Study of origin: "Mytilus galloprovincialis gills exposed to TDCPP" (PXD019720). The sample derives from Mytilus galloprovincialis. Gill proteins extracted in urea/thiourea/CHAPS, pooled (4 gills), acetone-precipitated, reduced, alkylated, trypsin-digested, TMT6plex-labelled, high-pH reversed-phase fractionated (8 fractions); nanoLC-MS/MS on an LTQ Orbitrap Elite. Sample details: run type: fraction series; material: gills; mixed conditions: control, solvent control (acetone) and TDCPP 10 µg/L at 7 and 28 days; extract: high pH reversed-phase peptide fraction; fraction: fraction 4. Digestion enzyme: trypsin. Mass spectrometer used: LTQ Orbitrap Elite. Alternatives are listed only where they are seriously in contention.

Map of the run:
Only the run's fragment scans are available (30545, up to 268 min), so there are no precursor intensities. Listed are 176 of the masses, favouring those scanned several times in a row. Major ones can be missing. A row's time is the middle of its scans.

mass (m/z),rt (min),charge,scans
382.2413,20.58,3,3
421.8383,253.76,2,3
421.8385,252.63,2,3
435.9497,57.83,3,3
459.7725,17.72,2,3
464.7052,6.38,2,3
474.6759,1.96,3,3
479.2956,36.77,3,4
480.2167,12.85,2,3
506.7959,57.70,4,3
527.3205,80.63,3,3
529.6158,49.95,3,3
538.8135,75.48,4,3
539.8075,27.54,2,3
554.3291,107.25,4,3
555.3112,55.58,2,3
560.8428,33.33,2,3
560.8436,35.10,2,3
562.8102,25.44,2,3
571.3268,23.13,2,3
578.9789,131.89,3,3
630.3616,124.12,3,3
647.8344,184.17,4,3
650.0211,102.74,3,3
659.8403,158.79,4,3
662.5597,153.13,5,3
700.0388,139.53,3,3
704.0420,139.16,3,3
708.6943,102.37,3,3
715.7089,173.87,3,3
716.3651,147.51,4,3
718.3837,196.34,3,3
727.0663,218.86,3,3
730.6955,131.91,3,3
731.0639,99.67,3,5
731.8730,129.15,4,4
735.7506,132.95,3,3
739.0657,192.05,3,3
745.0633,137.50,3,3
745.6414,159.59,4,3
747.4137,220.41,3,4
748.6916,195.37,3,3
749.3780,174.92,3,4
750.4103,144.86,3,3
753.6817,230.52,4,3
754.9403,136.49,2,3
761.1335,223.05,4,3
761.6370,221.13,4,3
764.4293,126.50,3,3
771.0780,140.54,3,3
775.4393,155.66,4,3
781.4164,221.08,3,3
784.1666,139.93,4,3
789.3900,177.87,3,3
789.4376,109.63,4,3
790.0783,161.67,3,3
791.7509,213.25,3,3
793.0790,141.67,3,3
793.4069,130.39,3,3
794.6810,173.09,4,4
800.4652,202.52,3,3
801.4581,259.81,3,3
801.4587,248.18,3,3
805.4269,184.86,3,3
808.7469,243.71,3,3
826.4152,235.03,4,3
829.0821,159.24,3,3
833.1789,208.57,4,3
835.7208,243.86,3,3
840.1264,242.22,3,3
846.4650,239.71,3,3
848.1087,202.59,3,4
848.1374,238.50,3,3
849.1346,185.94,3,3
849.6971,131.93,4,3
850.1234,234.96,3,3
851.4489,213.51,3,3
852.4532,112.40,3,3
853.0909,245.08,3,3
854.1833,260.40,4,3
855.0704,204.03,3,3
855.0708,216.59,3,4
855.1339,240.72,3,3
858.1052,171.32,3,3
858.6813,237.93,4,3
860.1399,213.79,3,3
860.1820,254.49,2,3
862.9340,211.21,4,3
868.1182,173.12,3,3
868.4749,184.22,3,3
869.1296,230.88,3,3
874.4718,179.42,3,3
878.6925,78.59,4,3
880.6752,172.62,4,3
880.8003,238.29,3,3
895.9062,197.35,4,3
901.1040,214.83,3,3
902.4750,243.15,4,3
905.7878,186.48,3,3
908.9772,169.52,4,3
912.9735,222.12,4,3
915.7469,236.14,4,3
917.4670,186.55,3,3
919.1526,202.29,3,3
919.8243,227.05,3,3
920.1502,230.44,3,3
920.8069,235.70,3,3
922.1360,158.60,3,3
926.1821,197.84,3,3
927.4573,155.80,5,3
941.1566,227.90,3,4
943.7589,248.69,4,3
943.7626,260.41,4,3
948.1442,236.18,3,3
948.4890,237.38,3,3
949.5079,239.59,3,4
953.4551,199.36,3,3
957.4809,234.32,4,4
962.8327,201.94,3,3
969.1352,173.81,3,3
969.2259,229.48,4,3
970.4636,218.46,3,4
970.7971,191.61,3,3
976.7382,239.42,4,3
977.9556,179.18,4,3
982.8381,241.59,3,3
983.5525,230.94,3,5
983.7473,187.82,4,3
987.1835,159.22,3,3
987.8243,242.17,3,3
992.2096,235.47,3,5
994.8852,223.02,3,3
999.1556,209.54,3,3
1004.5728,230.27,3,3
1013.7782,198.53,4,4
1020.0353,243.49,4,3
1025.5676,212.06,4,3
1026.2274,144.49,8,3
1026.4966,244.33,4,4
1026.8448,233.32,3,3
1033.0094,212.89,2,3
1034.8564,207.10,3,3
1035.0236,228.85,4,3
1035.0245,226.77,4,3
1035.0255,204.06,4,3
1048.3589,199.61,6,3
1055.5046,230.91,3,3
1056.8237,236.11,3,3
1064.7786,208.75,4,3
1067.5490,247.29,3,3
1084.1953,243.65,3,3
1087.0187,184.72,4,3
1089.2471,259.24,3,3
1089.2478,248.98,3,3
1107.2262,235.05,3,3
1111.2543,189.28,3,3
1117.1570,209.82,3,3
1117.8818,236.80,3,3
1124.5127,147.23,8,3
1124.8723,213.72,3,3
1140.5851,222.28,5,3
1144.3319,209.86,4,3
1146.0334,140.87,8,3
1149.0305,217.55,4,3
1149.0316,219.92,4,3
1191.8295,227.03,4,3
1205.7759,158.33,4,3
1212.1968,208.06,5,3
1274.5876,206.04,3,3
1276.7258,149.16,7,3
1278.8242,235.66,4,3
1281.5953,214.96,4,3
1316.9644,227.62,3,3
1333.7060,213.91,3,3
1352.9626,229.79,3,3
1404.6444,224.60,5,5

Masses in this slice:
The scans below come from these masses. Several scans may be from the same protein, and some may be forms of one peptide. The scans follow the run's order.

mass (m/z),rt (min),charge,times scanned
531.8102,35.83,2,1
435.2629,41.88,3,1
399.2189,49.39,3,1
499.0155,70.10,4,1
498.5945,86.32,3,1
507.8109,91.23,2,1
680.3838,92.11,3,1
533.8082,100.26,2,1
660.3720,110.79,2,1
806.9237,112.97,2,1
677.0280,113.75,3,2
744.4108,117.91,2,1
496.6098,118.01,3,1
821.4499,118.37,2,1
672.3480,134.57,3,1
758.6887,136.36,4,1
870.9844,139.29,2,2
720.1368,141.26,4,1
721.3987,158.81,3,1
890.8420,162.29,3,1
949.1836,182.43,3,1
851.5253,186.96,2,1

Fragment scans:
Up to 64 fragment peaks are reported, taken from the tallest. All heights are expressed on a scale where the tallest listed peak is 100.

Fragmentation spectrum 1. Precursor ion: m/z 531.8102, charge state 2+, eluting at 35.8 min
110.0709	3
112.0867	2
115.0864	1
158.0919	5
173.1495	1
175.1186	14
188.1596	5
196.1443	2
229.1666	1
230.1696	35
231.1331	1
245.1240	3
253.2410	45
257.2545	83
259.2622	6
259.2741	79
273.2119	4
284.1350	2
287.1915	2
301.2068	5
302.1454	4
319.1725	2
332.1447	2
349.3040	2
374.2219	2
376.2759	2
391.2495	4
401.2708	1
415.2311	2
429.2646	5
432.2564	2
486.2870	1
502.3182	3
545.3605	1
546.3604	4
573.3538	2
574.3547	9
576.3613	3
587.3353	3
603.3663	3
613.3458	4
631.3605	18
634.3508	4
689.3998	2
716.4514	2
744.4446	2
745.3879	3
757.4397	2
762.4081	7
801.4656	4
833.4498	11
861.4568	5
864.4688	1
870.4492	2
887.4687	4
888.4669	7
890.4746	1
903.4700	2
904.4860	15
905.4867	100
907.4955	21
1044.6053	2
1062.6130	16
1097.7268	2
Peptide: (+229.16)-AQTTIGSR
Assignment confidence: almost certain, 99%
From: EF-hand domain-containing protein (MGAL_10B050370, A0A8B6DXN5)
Fragment matches: immonium R-NH3 (112.0867), y1-NH3 (158.0919), y1 (175.1186), whole tag (230.1696), y2-NH3 (245.1240), a1 (273.2119), b1 (301.2068), y3-NH3 (302.1454), y3 (319.1725), a2 (401.2708), y4-NH3 (415.2311), b2 (429.2646), y4 (432.2564), a3 (502.3182), a4 (603.3663), b4-H2O (613.3458), b4 (631.3605), y6 (634.3508), a5 (716.4514), b5 (744.4446), y7-NH3 (745.3879), y7 (762.4081), b6 (801.4656), precursor (1062.6130)

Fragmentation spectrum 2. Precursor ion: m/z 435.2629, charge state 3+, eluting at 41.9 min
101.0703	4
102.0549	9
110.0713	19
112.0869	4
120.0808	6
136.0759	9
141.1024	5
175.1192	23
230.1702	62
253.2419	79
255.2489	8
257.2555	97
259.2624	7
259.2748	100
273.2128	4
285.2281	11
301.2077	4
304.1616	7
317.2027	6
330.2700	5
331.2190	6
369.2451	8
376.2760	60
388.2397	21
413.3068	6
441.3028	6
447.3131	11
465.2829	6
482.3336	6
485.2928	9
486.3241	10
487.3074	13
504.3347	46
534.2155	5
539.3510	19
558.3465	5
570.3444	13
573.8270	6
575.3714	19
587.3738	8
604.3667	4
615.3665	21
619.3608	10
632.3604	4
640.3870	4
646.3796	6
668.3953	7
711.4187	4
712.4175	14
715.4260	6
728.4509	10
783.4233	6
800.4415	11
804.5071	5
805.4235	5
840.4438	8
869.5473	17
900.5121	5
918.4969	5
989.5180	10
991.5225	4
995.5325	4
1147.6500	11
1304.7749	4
Peptide: (+229.16)-RLGEDGAK(+229.16)
Assignment confidence: almost certain, 99%
From: Dehydrogenase/reductase SDR family member 4 (MGAL_10B089677, A0A8B6C2Q4)
Fragment matches: immonium E (102.0549), immonium R-NH3 (112.0869), whole tag (230.1702), y1 (376.2760), y2 (447.3131), b2-NH3 (482.3336), y3-H2O (486.3241), y3-NH3 (487.3074), y3 (504.3347), b3-NH3 (539.3510), y4 (619.3608), b4-NH3 (668.3953), b5-NH3 (783.4233), b5 (800.4415), y6 (805.4235), b6-NH3 (840.4438)

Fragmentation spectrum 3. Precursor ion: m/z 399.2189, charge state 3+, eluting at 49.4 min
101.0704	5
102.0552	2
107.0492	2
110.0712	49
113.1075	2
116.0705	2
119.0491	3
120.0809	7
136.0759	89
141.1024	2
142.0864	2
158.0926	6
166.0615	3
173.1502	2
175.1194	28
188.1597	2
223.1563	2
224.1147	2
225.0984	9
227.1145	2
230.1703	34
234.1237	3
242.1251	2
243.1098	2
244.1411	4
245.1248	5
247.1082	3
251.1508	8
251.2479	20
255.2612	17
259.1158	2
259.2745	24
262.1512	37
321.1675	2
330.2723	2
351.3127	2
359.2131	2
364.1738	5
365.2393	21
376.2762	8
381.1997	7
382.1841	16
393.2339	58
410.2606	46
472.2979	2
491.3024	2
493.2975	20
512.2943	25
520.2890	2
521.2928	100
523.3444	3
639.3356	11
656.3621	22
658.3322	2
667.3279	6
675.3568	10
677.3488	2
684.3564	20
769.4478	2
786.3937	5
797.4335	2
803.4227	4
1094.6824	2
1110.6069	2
Peptide: (+229.16)-YQYLHSR
Assignment confidence: almost certain, 99%
From: Sperm microtubule inner protein 1 C-terminal domain-containing protein (MGAL_10B024071, A0A8B6G6D6)
Fragment matches: immonium Q (101.0704), immonium H (110.0712), immonium Y (136.0759), y1-NH3 (158.0926), y1 (175.1194), internal LH-CO (223.1563), internal HS (225.0984), whole tag (230.1703), y2-H2O (244.1411), y2-NH3 (245.1248), internal LH (251.1508), y2 (262.1512), a1 (365.2393), y3-H2O (381.1997), y3-NH3 (382.1841), b1 (393.2339), a2 (493.2975), y4 (512.2943), b2 (521.2928), a3 (656.3621), y5-NH3 (658.3322), b3-NH3 (667.3279), y5 (675.3568), b3 (684.3564), a4 (769.4478), y6-NH3 (786.3937), b4 (797.4335), y6 (803.4227)

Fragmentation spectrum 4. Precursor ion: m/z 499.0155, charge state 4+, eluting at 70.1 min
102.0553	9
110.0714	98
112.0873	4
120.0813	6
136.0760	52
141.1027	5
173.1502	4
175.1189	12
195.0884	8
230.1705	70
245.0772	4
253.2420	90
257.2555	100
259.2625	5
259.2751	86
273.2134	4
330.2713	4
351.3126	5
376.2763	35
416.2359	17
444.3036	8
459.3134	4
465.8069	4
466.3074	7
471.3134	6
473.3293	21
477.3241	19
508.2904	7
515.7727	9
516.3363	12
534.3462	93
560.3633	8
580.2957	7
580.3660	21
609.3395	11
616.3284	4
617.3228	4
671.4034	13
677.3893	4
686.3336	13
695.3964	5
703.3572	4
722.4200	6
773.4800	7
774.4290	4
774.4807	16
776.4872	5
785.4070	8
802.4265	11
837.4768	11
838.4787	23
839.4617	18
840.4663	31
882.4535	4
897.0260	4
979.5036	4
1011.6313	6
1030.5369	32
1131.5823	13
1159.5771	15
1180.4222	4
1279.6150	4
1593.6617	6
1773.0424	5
Peptide: (+229.16)-RDDSVIDEYHGTK(+229.16)
Assignment confidence: almost certain, 99%
From: Prolyl endopeptidase (MGAL_10B066831, A0A8B6BMG3)
Fragment matches: immonium E (102.0553), immonium H (110.0714), immonium R-NH3 (112.0873), immonium Y (136.0760), whole tag (230.1705), y1 (376.2763), y2-H2O (459.3134), y2 (477.3241), b7 2+ (515.7727), y3-H2O (516.3363), y3 (534.3462), b8 2+ (580.2957), b3 (616.3284), y4 (671.4034), b4-NH3 (686.3336), b4 (703.3572), a5 (774.4290), b5-NH3 (785.4070), b5 (802.4265), b7 (1030.5369), a8 (1131.5823), b8 (1159.5771)

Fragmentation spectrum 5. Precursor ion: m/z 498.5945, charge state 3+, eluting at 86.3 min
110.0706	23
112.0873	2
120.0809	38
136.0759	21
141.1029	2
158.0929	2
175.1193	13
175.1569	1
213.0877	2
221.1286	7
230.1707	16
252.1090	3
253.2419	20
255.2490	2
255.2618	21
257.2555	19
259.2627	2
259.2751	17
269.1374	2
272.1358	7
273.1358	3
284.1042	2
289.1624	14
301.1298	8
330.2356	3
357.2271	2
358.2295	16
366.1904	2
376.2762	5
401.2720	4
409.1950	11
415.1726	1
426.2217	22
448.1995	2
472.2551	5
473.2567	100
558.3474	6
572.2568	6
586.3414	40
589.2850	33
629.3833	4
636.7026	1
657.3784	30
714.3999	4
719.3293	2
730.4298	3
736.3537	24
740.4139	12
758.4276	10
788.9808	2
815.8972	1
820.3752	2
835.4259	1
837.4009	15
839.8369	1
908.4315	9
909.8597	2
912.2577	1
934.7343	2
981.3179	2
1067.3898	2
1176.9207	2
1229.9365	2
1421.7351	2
Peptide: (+229.16)-QDLATFYHNR
Assignment confidence: almost certain, 99%
From: Mitochondrial import receptor subunit TOM70 (MGAL_10B059104, A0A8B6EBS0)
Fragment matches: immonium H (110.0706), immonium R-NH3 (112.0873), immonium F (120.0809), immonium Y (136.0759), y1-NH3 (158.0929), y1 (175.1193), whole tag (230.1707), internal HN (252.1090), y2-NH3 (272.1358), internal YH-CO (273.1358), y2 (289.1624), internal YH (301.1298), a1 (330.2356), b1 (358.2295), y3-NH3 (409.1950), internal YHN (415.1726), y3 (426.2217), internal FYH (448.1995), b2 (473.2567), a3 (558.3474), y4-NH3 (572.2568), b3 (586.3414), y4 (589.2850), a4 (629.3833), b4 (657.3784), y5-NH3 (719.3293), a5 (730.4298), y5 (736.3537), b5-H2O (740.4139), b5 (758.4276), y6-NH3 (820.3752), y6 (837.4009), y7 (908.4315)

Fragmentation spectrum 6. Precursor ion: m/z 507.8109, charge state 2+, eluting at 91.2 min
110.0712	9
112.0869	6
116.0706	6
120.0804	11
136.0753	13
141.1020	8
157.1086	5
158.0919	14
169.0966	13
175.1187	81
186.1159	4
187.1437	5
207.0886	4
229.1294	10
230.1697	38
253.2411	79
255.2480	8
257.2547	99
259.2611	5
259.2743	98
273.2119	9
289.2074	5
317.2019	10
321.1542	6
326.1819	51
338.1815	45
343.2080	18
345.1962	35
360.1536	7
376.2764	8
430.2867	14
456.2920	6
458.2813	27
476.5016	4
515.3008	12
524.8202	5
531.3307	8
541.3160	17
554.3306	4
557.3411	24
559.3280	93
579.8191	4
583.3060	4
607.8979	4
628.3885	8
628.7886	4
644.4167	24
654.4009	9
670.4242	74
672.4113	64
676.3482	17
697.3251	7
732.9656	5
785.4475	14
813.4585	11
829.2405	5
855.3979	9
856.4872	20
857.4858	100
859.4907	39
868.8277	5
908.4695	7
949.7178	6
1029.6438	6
Peptide: (+229.16)-DITLPAR
Assignment confidence: highly likely, 95%
From: Proto-oncogene C-crk (MGAL_10B014423, A0A8B6EKI7)
Fragment matches: immonium R-NH3 (112.0869), internal PA-CO (141.1020), y1-H2O (157.1086), y1-NH3 (158.0919), internal PA (169.0966), y1 (175.1187), y2-NH3 (229.1294), whole tag (230.1697), a1 (317.2019), y3-NH3 (326.1819), y3 (343.2080), b1 (345.1962), a2 (430.2867), y4 (456.2920), b2 (458.2813), a3 (531.3307), b3-H2O (541.3160), y5 (557.3411), b3 (559.3280), a4 (644.4167), b4-H2O (654.4009), y6 (670.4242), b4 (672.4113)

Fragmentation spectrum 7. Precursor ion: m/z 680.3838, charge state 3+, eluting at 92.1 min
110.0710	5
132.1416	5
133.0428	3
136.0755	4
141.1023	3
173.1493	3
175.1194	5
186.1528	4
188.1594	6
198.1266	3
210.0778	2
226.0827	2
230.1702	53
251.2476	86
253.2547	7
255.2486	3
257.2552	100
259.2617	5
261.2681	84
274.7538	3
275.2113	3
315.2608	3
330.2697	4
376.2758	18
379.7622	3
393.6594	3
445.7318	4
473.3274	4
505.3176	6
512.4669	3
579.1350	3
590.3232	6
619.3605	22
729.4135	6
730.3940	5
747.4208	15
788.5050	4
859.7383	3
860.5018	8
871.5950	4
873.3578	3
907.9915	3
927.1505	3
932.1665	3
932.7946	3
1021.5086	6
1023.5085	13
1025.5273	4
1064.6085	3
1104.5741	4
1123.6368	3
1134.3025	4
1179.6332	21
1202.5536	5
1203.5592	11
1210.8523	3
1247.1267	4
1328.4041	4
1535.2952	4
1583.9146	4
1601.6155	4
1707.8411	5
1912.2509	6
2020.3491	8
Peptide: (+229.16)-K(+229.16)SNFEDLQNEK(+229.16)
Assignment confidence: almost certain, 99%
From: Sperm microtubule inner protein 1 C-terminal domain-containing protein (MGAL_10B024071, A0A8B6G6D6)
Fragment matches: whole tag (230.1702), y1 (376.2758), y2 (505.3176), b6 2+ (590.3232), y3 (619.3605), y4-H2O (729.4135), y4-NH3 (730.3940), y4 (747.4208), b3 (788.5050), y5 (860.5018), b5 (1064.6085), y7 (1104.5741), b6 (1179.6332)

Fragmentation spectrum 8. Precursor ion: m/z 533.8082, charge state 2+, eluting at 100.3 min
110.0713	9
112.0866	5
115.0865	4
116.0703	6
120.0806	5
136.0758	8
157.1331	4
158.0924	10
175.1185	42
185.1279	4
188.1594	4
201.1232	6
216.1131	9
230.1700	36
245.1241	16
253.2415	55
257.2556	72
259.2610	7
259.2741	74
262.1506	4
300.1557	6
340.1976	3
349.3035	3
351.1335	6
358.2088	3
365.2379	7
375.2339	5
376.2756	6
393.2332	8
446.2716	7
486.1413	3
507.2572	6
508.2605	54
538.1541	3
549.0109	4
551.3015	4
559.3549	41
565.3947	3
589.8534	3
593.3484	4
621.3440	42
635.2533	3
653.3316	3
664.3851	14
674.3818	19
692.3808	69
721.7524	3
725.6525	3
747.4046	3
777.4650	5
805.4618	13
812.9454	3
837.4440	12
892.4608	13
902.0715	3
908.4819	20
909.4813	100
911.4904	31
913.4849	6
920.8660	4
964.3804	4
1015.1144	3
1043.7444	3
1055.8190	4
Peptide: (+229.16)-YDLALSR
Assignment confidence: almost certain, 99%
From: Uncharacterized protein (MGAL_10B005902, A0A8B6GYD3)
Fragment matches: immonium R-NH3 (112.0866), immonium Y (136.0758), y1-NH3 (158.0924), y1 (175.1185), whole tag (230.1700), y2-NH3 (245.1241), y2 (262.1506), internal DLA (300.1557), y3-NH3 (358.2088), a1 (365.2379), y3 (375.2339), b1 (393.2332), y4 (446.2716), b2 (508.2605), y5 (559.3549), a3 (593.3484), b3 (621.3440), a4 (664.3851), y6 (674.3818), b4 (692.3808), a5 (777.4650), b5 (805.4618)

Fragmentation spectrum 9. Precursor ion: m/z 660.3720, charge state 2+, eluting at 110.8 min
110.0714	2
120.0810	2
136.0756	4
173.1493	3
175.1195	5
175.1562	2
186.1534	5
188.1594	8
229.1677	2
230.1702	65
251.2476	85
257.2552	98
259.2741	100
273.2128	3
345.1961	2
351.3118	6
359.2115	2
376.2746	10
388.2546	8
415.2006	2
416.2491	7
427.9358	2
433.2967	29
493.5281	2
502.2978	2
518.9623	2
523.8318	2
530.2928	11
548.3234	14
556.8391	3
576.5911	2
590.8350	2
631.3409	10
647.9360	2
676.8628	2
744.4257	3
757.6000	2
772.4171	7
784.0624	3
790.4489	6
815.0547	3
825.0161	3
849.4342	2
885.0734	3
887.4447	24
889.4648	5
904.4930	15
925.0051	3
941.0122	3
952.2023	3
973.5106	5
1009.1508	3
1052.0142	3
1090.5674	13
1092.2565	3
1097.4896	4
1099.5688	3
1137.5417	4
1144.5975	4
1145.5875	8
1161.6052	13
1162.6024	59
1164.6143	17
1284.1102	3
Peptide: (+229.16)-WNEIDGK(+229.16)
Assignment confidence: about even, 60%
From: ADP-ribose pyrophosphatase (MGAL_10B033370, A0A8B6BNP6), if the peptide is right
Fragment matches: whole tag (230.1702), y1 (376.2746), a1 (388.2546), b1 (416.2491), y2 (433.2967), a2 (502.2978), b2 (530.2928), y3 (548.3234), a3 (631.3409), a4 (744.4257), b4 (772.4171), y5 (790.4489), b5 (887.4447), y6 (904.4930)

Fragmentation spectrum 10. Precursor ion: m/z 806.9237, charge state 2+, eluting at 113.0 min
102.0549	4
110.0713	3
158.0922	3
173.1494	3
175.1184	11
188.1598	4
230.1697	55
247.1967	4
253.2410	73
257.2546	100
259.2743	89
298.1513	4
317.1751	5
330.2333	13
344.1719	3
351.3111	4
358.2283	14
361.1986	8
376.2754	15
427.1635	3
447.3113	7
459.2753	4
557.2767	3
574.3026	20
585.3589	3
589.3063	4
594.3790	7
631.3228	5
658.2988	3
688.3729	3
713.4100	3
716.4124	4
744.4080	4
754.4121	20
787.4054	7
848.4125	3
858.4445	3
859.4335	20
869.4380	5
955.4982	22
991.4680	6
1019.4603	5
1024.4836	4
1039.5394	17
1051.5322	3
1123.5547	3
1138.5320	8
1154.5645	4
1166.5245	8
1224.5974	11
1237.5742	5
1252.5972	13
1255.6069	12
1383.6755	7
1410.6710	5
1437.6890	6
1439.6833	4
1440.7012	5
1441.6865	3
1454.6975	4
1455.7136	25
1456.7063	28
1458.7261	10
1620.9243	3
Peptide: (+229.16)-QTDGLDC(+57.02)FAK(+229.16)
Assignment confidence: almost certain, 99%
From: Mitochondrial import receptor subunit TOM70 (MGAL_10B059104, A0A8B6EBS0)
Fragment matches: whole tag (230.1697), a1 (330.2333), b1 (358.2283), y1 (376.2754), y2 (447.3113), b2 (459.2753), b3-NH3 (557.2767), b3 (574.3026), y3 (594.3790), b4 (631.3228), a5 (716.4124), b5 (744.4080), y4 (754.4121), b6 (859.4335), y5 (869.4380), a7 (991.4680), b7 (1019.4603), y7 (1039.5394), a8 (1138.5320), y8 (1154.5645), b8 (1166.5245), b9 (1237.5742), y9 (1255.6069)

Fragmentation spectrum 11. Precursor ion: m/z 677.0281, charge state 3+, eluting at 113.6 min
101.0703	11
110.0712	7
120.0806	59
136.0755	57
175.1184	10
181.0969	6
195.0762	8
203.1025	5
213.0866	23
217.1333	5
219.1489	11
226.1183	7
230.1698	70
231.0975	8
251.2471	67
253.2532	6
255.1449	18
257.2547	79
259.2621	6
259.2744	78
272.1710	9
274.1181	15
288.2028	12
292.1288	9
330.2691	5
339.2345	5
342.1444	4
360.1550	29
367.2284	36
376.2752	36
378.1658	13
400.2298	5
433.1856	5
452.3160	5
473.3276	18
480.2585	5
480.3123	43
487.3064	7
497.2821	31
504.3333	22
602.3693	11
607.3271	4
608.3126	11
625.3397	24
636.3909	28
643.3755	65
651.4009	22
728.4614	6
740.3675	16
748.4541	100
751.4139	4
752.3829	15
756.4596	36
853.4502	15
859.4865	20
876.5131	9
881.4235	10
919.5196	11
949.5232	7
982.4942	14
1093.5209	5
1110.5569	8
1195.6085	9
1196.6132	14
Peptide: (+229.16)-HIYIYQELDQPGAPR
Assignment confidence: almost certain, 99%
From: DNA helicase (MGAL_10B081820, A0A8B6G8E2)
Fragment matches: immonium Q (101.0703), immonium H (110.0712), immonium Y (136.0755), y1 (175.1184), internal PGA (226.1183), whole tag (230.1698), y2-NH3 (255.1449), y2 (272.1710), a1 (339.2345), b1 (367.2284), y4 (400.2298), a2 (452.3160), y5-NH3 (480.2585), b2 (480.3123), y5 (497.2821), y6-NH3 (608.3126), y6 (625.3397), b3 (643.3755), a4 (728.4614), y7 (740.3675), b4 (756.4596), y8 (853.4502), b5 (919.5196), y9 (982.4942), y10-NH3 (1093.5209), y10 (1110.5569)

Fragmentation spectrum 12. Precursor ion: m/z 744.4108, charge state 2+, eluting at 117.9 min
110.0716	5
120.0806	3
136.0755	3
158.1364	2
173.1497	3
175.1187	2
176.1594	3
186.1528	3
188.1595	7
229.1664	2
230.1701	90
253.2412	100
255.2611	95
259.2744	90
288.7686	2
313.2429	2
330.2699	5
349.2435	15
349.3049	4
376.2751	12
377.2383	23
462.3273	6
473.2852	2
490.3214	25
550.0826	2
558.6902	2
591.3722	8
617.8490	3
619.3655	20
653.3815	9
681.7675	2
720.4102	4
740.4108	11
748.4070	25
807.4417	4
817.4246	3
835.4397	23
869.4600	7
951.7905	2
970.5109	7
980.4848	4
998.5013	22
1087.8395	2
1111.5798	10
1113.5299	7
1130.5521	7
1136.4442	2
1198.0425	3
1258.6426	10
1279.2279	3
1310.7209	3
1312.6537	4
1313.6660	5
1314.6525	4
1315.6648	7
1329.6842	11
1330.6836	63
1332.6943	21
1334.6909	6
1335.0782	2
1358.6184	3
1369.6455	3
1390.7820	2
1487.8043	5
Peptide: (+229.16)-FLEESYNK(+229.16)
Assignment confidence: almost certain, 99%
From: Sperm microtubule inner protein 1 C-terminal domain-containing protein (MGAL_10B024071, A0A8B6G6D6)
Fragment matches: immonium F (120.0806), immonium Y (136.0755), whole tag (230.1701), a1 (349.2435), y1 (376.2751), b1 (377.2383), a2 (462.3273), b2 (490.3214), a3 (591.3722), b3 (619.3655), y3 (653.3815), a4 (720.4102), y4 (740.4108), b4 (748.4070), a5 (807.4417), b5-H2O (817.4246), b5 (835.4397), y5 (869.4600), a6 (970.5109), b6-H2O (980.4848), b6 (998.5013), y7 (1111.5798), precursor (1487.8043)

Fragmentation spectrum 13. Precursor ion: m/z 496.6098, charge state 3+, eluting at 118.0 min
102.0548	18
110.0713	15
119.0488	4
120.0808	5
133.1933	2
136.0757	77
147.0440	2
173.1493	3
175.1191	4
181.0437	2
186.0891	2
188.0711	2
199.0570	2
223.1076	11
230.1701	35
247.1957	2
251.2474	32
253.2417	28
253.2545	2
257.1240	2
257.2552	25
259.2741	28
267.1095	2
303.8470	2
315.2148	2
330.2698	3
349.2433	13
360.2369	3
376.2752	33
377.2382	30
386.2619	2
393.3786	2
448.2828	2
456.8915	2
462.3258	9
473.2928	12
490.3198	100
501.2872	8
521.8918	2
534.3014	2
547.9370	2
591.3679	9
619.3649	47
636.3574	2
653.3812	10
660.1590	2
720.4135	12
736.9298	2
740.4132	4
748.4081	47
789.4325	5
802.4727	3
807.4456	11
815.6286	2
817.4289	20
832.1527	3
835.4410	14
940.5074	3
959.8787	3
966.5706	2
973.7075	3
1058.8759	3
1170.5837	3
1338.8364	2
Same neutral mass as scan 12, in a different charge state and at about the same time. Recurring here: scan 12's b1, b2, b3, b4, b5, y1, y3 and y4.
Peptide: (+229.16)-FLEESYNK(+229.16)
Assignment confidence: almost certain, 99%
From: Sperm microtubule inner protein 1 C-terminal domain-containing protein (MGAL_10B024071, A0A8B6G6D6)
Fragment matches: immonium E (102.0548), immonium F (120.0808), immonium Y (136.0757), whole tag (230.1701), a1 (349.2433), y1 (376.2752), b1 (377.2382), a2 (462.3258), y2-NH3 (473.2928), b2 (490.3198), a3 (591.3679), b3 (619.3649), y3-NH3 (636.3574), y3 (653.3812), a4 (720.4135), y4 (740.4132), b4 (748.4081), a5 (807.4456), b5-H2O (817.4289), b5 (835.4410)

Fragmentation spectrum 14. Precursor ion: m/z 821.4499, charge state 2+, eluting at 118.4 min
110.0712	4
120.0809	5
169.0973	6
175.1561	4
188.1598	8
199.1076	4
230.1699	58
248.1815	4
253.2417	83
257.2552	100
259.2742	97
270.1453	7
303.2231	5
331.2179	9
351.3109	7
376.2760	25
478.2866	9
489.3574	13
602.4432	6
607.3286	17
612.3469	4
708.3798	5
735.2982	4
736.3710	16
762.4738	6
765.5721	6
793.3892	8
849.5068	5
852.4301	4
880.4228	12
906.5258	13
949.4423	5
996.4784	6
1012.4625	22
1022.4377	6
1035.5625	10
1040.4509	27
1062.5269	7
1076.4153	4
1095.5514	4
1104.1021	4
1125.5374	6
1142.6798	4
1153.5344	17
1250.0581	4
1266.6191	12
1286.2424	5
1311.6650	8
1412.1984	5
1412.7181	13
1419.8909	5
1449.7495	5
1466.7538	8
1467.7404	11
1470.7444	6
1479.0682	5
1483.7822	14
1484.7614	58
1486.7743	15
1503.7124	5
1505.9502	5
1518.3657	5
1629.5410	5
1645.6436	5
Peptide: (+229.16)-TFEEGSC(+57.02)IIK(+229.16)
Assignment confidence: almost certain, 99%
From: cAMP-dependent protein kinase type II regulatory subunit (MGAL_10B090959, A0A8B6DC74)
Fragment matches: immonium F (120.0809), whole tag (230.1699), a1 (303.2231), b1 (331.2179), y1 (376.2760), b2 (478.2866), y2 (489.3574), y3 (602.4432), b3 (607.3286), a4 (708.3798), b4 (736.3710), y4 (762.4738), b5 (793.3892), y5 (849.5068), a6 (852.4301), b6 (880.4228), y6 (906.5258), a7 (1012.4625), b7-H2O (1022.4377), y7 (1035.5625), b7 (1040.4509), a8 (1125.5374), b8 (1153.5344), b9 (1266.6191), y9 (1311.6650)

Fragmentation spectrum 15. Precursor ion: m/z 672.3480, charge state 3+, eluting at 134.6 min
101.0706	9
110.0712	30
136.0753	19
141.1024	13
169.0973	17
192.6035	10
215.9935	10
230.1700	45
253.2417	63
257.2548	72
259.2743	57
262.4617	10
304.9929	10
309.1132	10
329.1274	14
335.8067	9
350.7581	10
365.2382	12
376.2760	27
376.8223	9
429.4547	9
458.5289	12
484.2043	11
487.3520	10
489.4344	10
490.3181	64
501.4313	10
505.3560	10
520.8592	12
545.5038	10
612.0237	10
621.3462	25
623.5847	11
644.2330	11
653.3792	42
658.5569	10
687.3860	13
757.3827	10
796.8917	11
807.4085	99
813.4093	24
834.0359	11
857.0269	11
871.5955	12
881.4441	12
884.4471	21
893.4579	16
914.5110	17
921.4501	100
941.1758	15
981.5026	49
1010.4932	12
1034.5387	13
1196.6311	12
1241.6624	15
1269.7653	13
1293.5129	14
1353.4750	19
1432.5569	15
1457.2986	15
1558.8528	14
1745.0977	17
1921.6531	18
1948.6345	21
Peptide: (+229.16)-YIDADNLPAC(+57.02)YGGK(+229.16)
Assignment confidence: almost certain, 99%
From: Retinal-binding protein (MGAL_10B058381, A0A8B6G2I6)
Fragment matches: immonium Y (136.0753), whole tag (230.1700), internal PAC(+57.02) (329.1274), a1 (365.2382), y1 (376.2760), y3 (490.3181), b3 (621.3462), y4 (653.3792), b5 (807.4085), y5 (813.4093), y6 (884.4471), a6 (893.4579), b6 (921.4501), y7 (981.5026), b7 (1034.5387)

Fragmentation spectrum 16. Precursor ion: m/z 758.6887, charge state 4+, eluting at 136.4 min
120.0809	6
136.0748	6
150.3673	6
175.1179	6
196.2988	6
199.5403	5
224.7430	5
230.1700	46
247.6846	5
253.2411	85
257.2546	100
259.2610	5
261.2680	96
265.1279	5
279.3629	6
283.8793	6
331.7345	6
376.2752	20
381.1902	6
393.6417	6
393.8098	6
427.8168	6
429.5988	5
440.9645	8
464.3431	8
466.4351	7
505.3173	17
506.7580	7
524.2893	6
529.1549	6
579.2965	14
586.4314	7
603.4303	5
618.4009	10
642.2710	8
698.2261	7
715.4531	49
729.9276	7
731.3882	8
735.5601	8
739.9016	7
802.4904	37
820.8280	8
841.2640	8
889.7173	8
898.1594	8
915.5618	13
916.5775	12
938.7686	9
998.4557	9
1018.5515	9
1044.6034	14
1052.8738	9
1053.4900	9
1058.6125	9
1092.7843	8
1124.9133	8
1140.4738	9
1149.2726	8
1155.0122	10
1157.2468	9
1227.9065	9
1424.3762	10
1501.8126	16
Peptide: (+229.16)-DK(+229.16)LESQNDLEK(+229.16)ELSPLEK(+229.16)
Assignment confidence: highly likely, 90%
From: Mitochondrial import receptor subunit TOM70 (MGAL_10B059104, A0A8B6EBS0)
Fragment matches: whole tag (230.1700), y1 (376.2752), y2 (505.3173), y3 (618.4009), y4 (715.4531), y5 (802.4904), y6 (915.5618), y7 (1044.6034), b9 (1501.8126)

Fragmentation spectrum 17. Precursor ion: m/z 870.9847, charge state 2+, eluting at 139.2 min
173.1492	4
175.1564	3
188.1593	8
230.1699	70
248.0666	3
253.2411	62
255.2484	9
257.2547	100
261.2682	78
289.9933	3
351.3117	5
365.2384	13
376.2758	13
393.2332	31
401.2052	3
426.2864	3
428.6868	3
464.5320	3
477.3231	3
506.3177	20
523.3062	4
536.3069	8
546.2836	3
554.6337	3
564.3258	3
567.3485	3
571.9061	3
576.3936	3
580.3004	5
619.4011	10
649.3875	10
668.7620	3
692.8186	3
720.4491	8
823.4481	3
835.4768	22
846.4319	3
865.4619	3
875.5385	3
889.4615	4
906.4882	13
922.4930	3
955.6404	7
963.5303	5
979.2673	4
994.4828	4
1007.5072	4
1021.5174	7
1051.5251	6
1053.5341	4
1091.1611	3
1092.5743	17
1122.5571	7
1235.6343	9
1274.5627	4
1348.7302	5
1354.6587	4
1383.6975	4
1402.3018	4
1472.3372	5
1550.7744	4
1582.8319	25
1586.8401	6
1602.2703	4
Peptide: (+229.16)-YLLTDQELC(+57.02)K(+229.16)
Assignment confidence: almost certain, 99%
From: EF-hand domain-containing protein (MGAL_10B077379, A0A8B6GMK6)
Fragment matches: whole tag (230.1699), a1 (365.2384), y1 (376.2758), b1 (393.2332), b2 (506.3177), y2 (536.3069), b3 (619.4011), y3 (649.3875), b4 (720.4491), b5 (835.4768), y5-NH3 (889.4615), y5 (906.4882), b6 (963.5303), y6 (1021.5174), b7 (1092.5743), y7 (1122.5571), y9 (1348.7302)

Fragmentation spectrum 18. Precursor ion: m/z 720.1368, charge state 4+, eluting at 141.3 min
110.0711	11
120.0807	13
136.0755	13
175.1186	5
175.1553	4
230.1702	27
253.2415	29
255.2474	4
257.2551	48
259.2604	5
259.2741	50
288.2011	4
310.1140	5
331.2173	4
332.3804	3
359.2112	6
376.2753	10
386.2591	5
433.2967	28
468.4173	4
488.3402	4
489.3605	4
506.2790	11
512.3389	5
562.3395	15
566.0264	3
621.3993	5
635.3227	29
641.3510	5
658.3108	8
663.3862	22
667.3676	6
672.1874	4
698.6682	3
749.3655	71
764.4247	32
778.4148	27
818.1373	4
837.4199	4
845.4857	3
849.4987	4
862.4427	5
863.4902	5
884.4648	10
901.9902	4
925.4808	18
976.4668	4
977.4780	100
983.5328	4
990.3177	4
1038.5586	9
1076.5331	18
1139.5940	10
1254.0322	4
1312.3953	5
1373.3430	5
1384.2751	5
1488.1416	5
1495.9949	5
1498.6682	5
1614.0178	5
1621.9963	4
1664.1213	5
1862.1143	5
Peptide: (+229.16)-EFENIDVPK(+229.16)GHDLFDTEGK(+229.16)
Assignment confidence: almost certain, 99%
From: NAD(P)H oxidase (H2O2-forming) (MGAL_10B003361, A0A8B6EV54)
Fragment matches: immonium H (110.0711), immonium F (120.0807), whole tag (230.1702), internal GHD (310.1140), a1 (331.2173), b1 (359.2112), y1 (376.2753), y2 (433.2967), b2 (506.2790), internal PK(+229.16)G (512.3389), y3 (562.3395), b3 (635.3227), y4 (663.3862), internal K(+229.16)GHD (667.3676), b4 (749.3655), internal PK(+229.16)GHD (764.4247), y5 (778.4148), b5 (862.4427), y6 (925.4808), b6 (977.4780), y7 (1038.5586), b7 (1076.5331)

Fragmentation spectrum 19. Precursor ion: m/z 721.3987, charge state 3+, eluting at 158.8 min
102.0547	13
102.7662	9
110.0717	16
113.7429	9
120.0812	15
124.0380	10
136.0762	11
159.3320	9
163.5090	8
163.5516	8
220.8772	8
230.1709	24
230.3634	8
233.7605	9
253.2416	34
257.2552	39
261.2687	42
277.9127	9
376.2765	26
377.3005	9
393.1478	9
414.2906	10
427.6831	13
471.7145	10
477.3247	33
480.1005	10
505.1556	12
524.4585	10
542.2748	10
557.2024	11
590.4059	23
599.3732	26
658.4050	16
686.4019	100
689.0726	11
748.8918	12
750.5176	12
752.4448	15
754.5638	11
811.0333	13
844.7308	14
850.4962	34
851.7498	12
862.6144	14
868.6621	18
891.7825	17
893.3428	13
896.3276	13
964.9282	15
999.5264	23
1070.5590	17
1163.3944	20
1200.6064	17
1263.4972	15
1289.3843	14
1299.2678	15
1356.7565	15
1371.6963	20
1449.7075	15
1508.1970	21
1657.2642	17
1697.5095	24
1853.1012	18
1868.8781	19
Peptide: (+229.16)-ALGQSPSEAEIEMLTK(+229.16)
Assignment confidence: almost certain, 98%
From: Sulfhydryl light chain (MGAL_10B039444, A0A8B6C1S6)
Fragment matches: immonium E (102.0547), whole tag (230.1709), y1 (376.2765), b2 (414.2906), y2 (477.3247), y3 (590.4059), b4 (599.3732), a5 (658.4050), b5 (686.4019), y5 (850.4962), b8 (999.5264), b9 (1070.5590)

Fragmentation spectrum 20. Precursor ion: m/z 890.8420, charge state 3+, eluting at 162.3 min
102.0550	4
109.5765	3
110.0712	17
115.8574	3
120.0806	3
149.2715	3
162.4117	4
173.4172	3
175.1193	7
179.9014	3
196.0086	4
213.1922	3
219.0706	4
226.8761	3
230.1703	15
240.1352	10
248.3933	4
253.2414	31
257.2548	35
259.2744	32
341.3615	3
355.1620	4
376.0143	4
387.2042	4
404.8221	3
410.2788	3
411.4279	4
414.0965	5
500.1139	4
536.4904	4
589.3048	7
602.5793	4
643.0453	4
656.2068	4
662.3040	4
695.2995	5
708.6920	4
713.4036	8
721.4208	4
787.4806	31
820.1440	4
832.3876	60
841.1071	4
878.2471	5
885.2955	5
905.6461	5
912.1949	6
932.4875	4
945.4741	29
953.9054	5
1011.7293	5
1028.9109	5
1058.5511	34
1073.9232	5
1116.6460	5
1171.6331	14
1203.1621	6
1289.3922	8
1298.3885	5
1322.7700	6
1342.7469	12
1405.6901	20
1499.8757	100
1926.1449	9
Peptide: (+229.16)-EETNEILIPEK(+229.16)EPGVFLVR
Assignment confidence: highly likely, 90%
From: Proto-oncogene C-crk (MGAL_10B014423, A0A8B6EKI7)
Fragment matches: immonium E (102.0550), immonium F (120.0806), y1 (175.1193), whole tag (230.1703), b3 (589.3048), internal PEK(+229.16)E (713.4036), y7 (787.4806), b5 (832.3876), b6 (945.4741), b7 (1058.5511), b8 (1171.6331), y11 (1499.8757)

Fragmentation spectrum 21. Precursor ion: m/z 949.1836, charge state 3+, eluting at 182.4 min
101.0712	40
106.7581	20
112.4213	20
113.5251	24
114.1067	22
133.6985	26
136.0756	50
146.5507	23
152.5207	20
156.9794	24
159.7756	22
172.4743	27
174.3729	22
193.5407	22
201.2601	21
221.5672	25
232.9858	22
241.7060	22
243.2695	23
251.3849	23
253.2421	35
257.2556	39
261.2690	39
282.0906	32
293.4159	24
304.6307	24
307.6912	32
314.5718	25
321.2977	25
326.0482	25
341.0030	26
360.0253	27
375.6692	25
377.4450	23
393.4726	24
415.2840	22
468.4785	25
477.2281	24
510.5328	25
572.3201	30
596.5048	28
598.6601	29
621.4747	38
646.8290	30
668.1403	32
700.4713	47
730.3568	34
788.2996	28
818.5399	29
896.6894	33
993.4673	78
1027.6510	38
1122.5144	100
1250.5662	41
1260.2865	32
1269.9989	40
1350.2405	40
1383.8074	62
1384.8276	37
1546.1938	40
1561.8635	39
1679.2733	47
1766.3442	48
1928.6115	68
Peptide: (+229.16)-NIDEYEEQLVQLDLVDAK(+229.16)PR
Assignment confidence: highly likely, 90%
From: cAMP-dependent protein kinase type II regulatory subunit (MGAL_10B090959, A0A8B6DC74)
Fragment matches: immonium Q (101.0712), immonium Y (136.0756), b3 (572.3201), y4 (700.4713), b6 (993.4673), y7 (1027.6510), b7 (1122.5144), b8 (1250.5662), y10 (1383.8074)

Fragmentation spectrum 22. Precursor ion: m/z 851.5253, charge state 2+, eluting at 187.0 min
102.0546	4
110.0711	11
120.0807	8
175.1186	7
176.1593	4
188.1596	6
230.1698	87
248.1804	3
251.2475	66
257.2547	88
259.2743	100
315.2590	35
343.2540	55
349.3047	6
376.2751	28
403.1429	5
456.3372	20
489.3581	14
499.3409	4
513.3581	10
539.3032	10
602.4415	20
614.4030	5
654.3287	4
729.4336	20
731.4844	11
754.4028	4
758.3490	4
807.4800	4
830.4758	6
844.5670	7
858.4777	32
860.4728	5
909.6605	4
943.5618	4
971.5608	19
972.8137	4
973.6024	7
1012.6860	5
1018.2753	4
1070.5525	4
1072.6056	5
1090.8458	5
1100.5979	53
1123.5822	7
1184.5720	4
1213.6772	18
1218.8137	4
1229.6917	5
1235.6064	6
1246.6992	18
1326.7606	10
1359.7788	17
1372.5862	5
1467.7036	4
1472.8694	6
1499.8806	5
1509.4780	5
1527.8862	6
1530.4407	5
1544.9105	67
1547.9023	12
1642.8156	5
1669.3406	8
Peptide: (+229.16)-LIGTDELELLK(+229.16)
Assignment confidence: almost certain, 99%
From: Uncharacterized protein (MGAL_10B005902, A0A8B6GYD3)
Fragment matches: immonium E (102.0546), whole tag (230.1698), a1 (315.2590), b1 (343.2540), y1 (376.2751), internal GTDE (403.1429), b2 (456.3372), y2 (489.3581), b3 (513.3581), y3 (602.4415), b4 (614.4030), b5 (729.4336), y4 (731.4844), a6 (830.4758), y5 (844.5670), b6 (858.4777), a7 (943.5618), b7 (971.5608), y6 (973.6024), a8 (1072.6056), b8 (1100.5979), b9 (1213.6772), y9-NH3 (1229.6917), y9 (1246.6992), b10 (1326.7606), y10 (1359.7788)

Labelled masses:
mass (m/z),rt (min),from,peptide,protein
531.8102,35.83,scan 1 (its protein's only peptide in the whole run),(+229.16)-AQTTIGSR,EF-hand domain-containing protein (A0A8B6DXN5) (rests on one peptide)
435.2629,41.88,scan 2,(+229.16)-RLGEDGAK(+229.16),Dehydrogenase/reductase SDR family member 4 (A0A8B6C2Q4)
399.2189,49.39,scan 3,(+229.16)-YQYLHSR,Sperm microtubule inner protein 1 C-terminal domain-containing protein (A0A8B6G6D6)
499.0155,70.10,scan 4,(+229.16)-RDDSVIDEYHGTK(+229.16),Prolyl endopeptidase (A0A8B6BMG3)
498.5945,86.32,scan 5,(+229.16)-QDLATFYHNR,Mitochondrial import receptor subunit TOM70 (A0A8B6EBS0)
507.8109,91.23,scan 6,(+229.16)-DITLPAR,Proto-oncogene C-crk (A0A8B6EKI7)
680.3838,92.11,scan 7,(+229.16)-K(+229.16)SNFEDLQNEK(+229.16),Sperm microtubule inner protein 1 C-terminal domain-containing protein (A0A8B6G6D6)
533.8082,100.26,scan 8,(+229.16)-YDLALSR,Uncharacterized protein (A0A8B6GYD3)
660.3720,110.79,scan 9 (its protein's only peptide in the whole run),(+229.16)-WNEIDGK(+229.16) (uncertain),"ADP-ribose pyrophosphatase (A0A8B6BNP6), if the peptide is right (rests on one peptide)"
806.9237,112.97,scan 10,(+229.16)-QTDGLDC(+57.02)FAK(+229.16),Mitochondrial import receptor subunit TOM70 (A0A8B6EBS0)
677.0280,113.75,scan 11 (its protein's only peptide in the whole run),(+229.16)-HIYIYQELDQPGAPR,DNA helicase (A0A8B6G8E2) (rests on one peptide)
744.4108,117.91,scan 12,(+229.16)-FLEESYNK(+229.16),Sperm microtubule inner protein 1 C-terminal domain-containing protein (A0A8B6G6D6)
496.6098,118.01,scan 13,(+229.16)-FLEESYNK(+229.16),Sperm microtubule inner protein 1 C-terminal domain-containing protein (A0A8B6G6D6)
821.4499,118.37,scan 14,(+229.16)-TFEEGSC(+57.02)IIK(+229.16),cAMP-dependent protein kinase type II regulatory subunit (A0A8B6DC74)
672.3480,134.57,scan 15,(+229.16)-YIDADNLPAC(+57.02)YGGK(+229.16),Retinal-binding protein (A0A8B6G2I6)
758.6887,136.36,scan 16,(+229.16)-DK(+229.16)LESQNDLEK(+229.16)ELSPLEK(+229.16),Mitochondrial import receptor subunit TOM70 (A0A8B6EBS0)
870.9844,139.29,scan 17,(+229.16)-YLLTDQELC(+57.02)K(+229.16),EF-hand domain-containing protein (A0A8B6GMK6)
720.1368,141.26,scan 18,(+229.16)-EFENIDVPK(+229.16)GHDLFDTEGK(+229.16),NAD(P)H oxidase (H2O2-forming) (A0A8B6EV54)
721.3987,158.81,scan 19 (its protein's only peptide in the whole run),(+229.16)-ALGQSPSEAEIEMLTK(+229.16),Sulfhydryl light chain (A0A8B6C1S6) (rests on one peptide)
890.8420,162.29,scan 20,(+229.16)-EETNEILIPEK(+229.16)EPGVFLVR,Proto-oncogene C-crk (A0A8B6EKI7)
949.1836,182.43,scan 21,(+229.16)-NIDEYEEQLVQLDLVDAK(+229.16)PR,cAMP-dependent protein kinase type II regulatory subunit (A0A8B6DC74)
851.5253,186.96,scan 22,(+229.16)-LIGTDELELLK(+229.16),Uncharacterized protein (A0A8B6GYD3)

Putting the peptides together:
- Scans 3, 7, 12 and 13: 3 peptides of Sperm microtubule inner protein 1 C-terminal domain-containing protein (MGAL_10B024071, A0A8B6G6D6). These scans cover residues 14-21, 81-91 and 126-132 of its 193 residues.
- Scans 5, 10 and 16: 3 peptides of Mitochondrial import receptor subunit TOM70 (MGAL_10B059104, A0A8B6EBS0). These scans cover residues 87-104, 141-150 and 371-380 of its 607 residues.
- Scans 6 and 20: 2 peptides of Proto-oncogene C-crk (MGAL_10B014423, A0A8B6EKI7). These scans cover residues 21-39 and 193-199 of its 391 residues.
- Scans 8 and 22: 2 peptides of Uncharacterized protein (MGAL_10B005902, A0A8B6GYD3). These scans cover residues 951-957 and 976-986 of its 997 residues.
- Scans 14 and 21: 2 peptides of cAMP-dependent protein kinase type II regulatory subunit (MGAL_10B090959, A0A8B6DC74). These scans cover residues 267-276 and 363-382 of its 382 residues.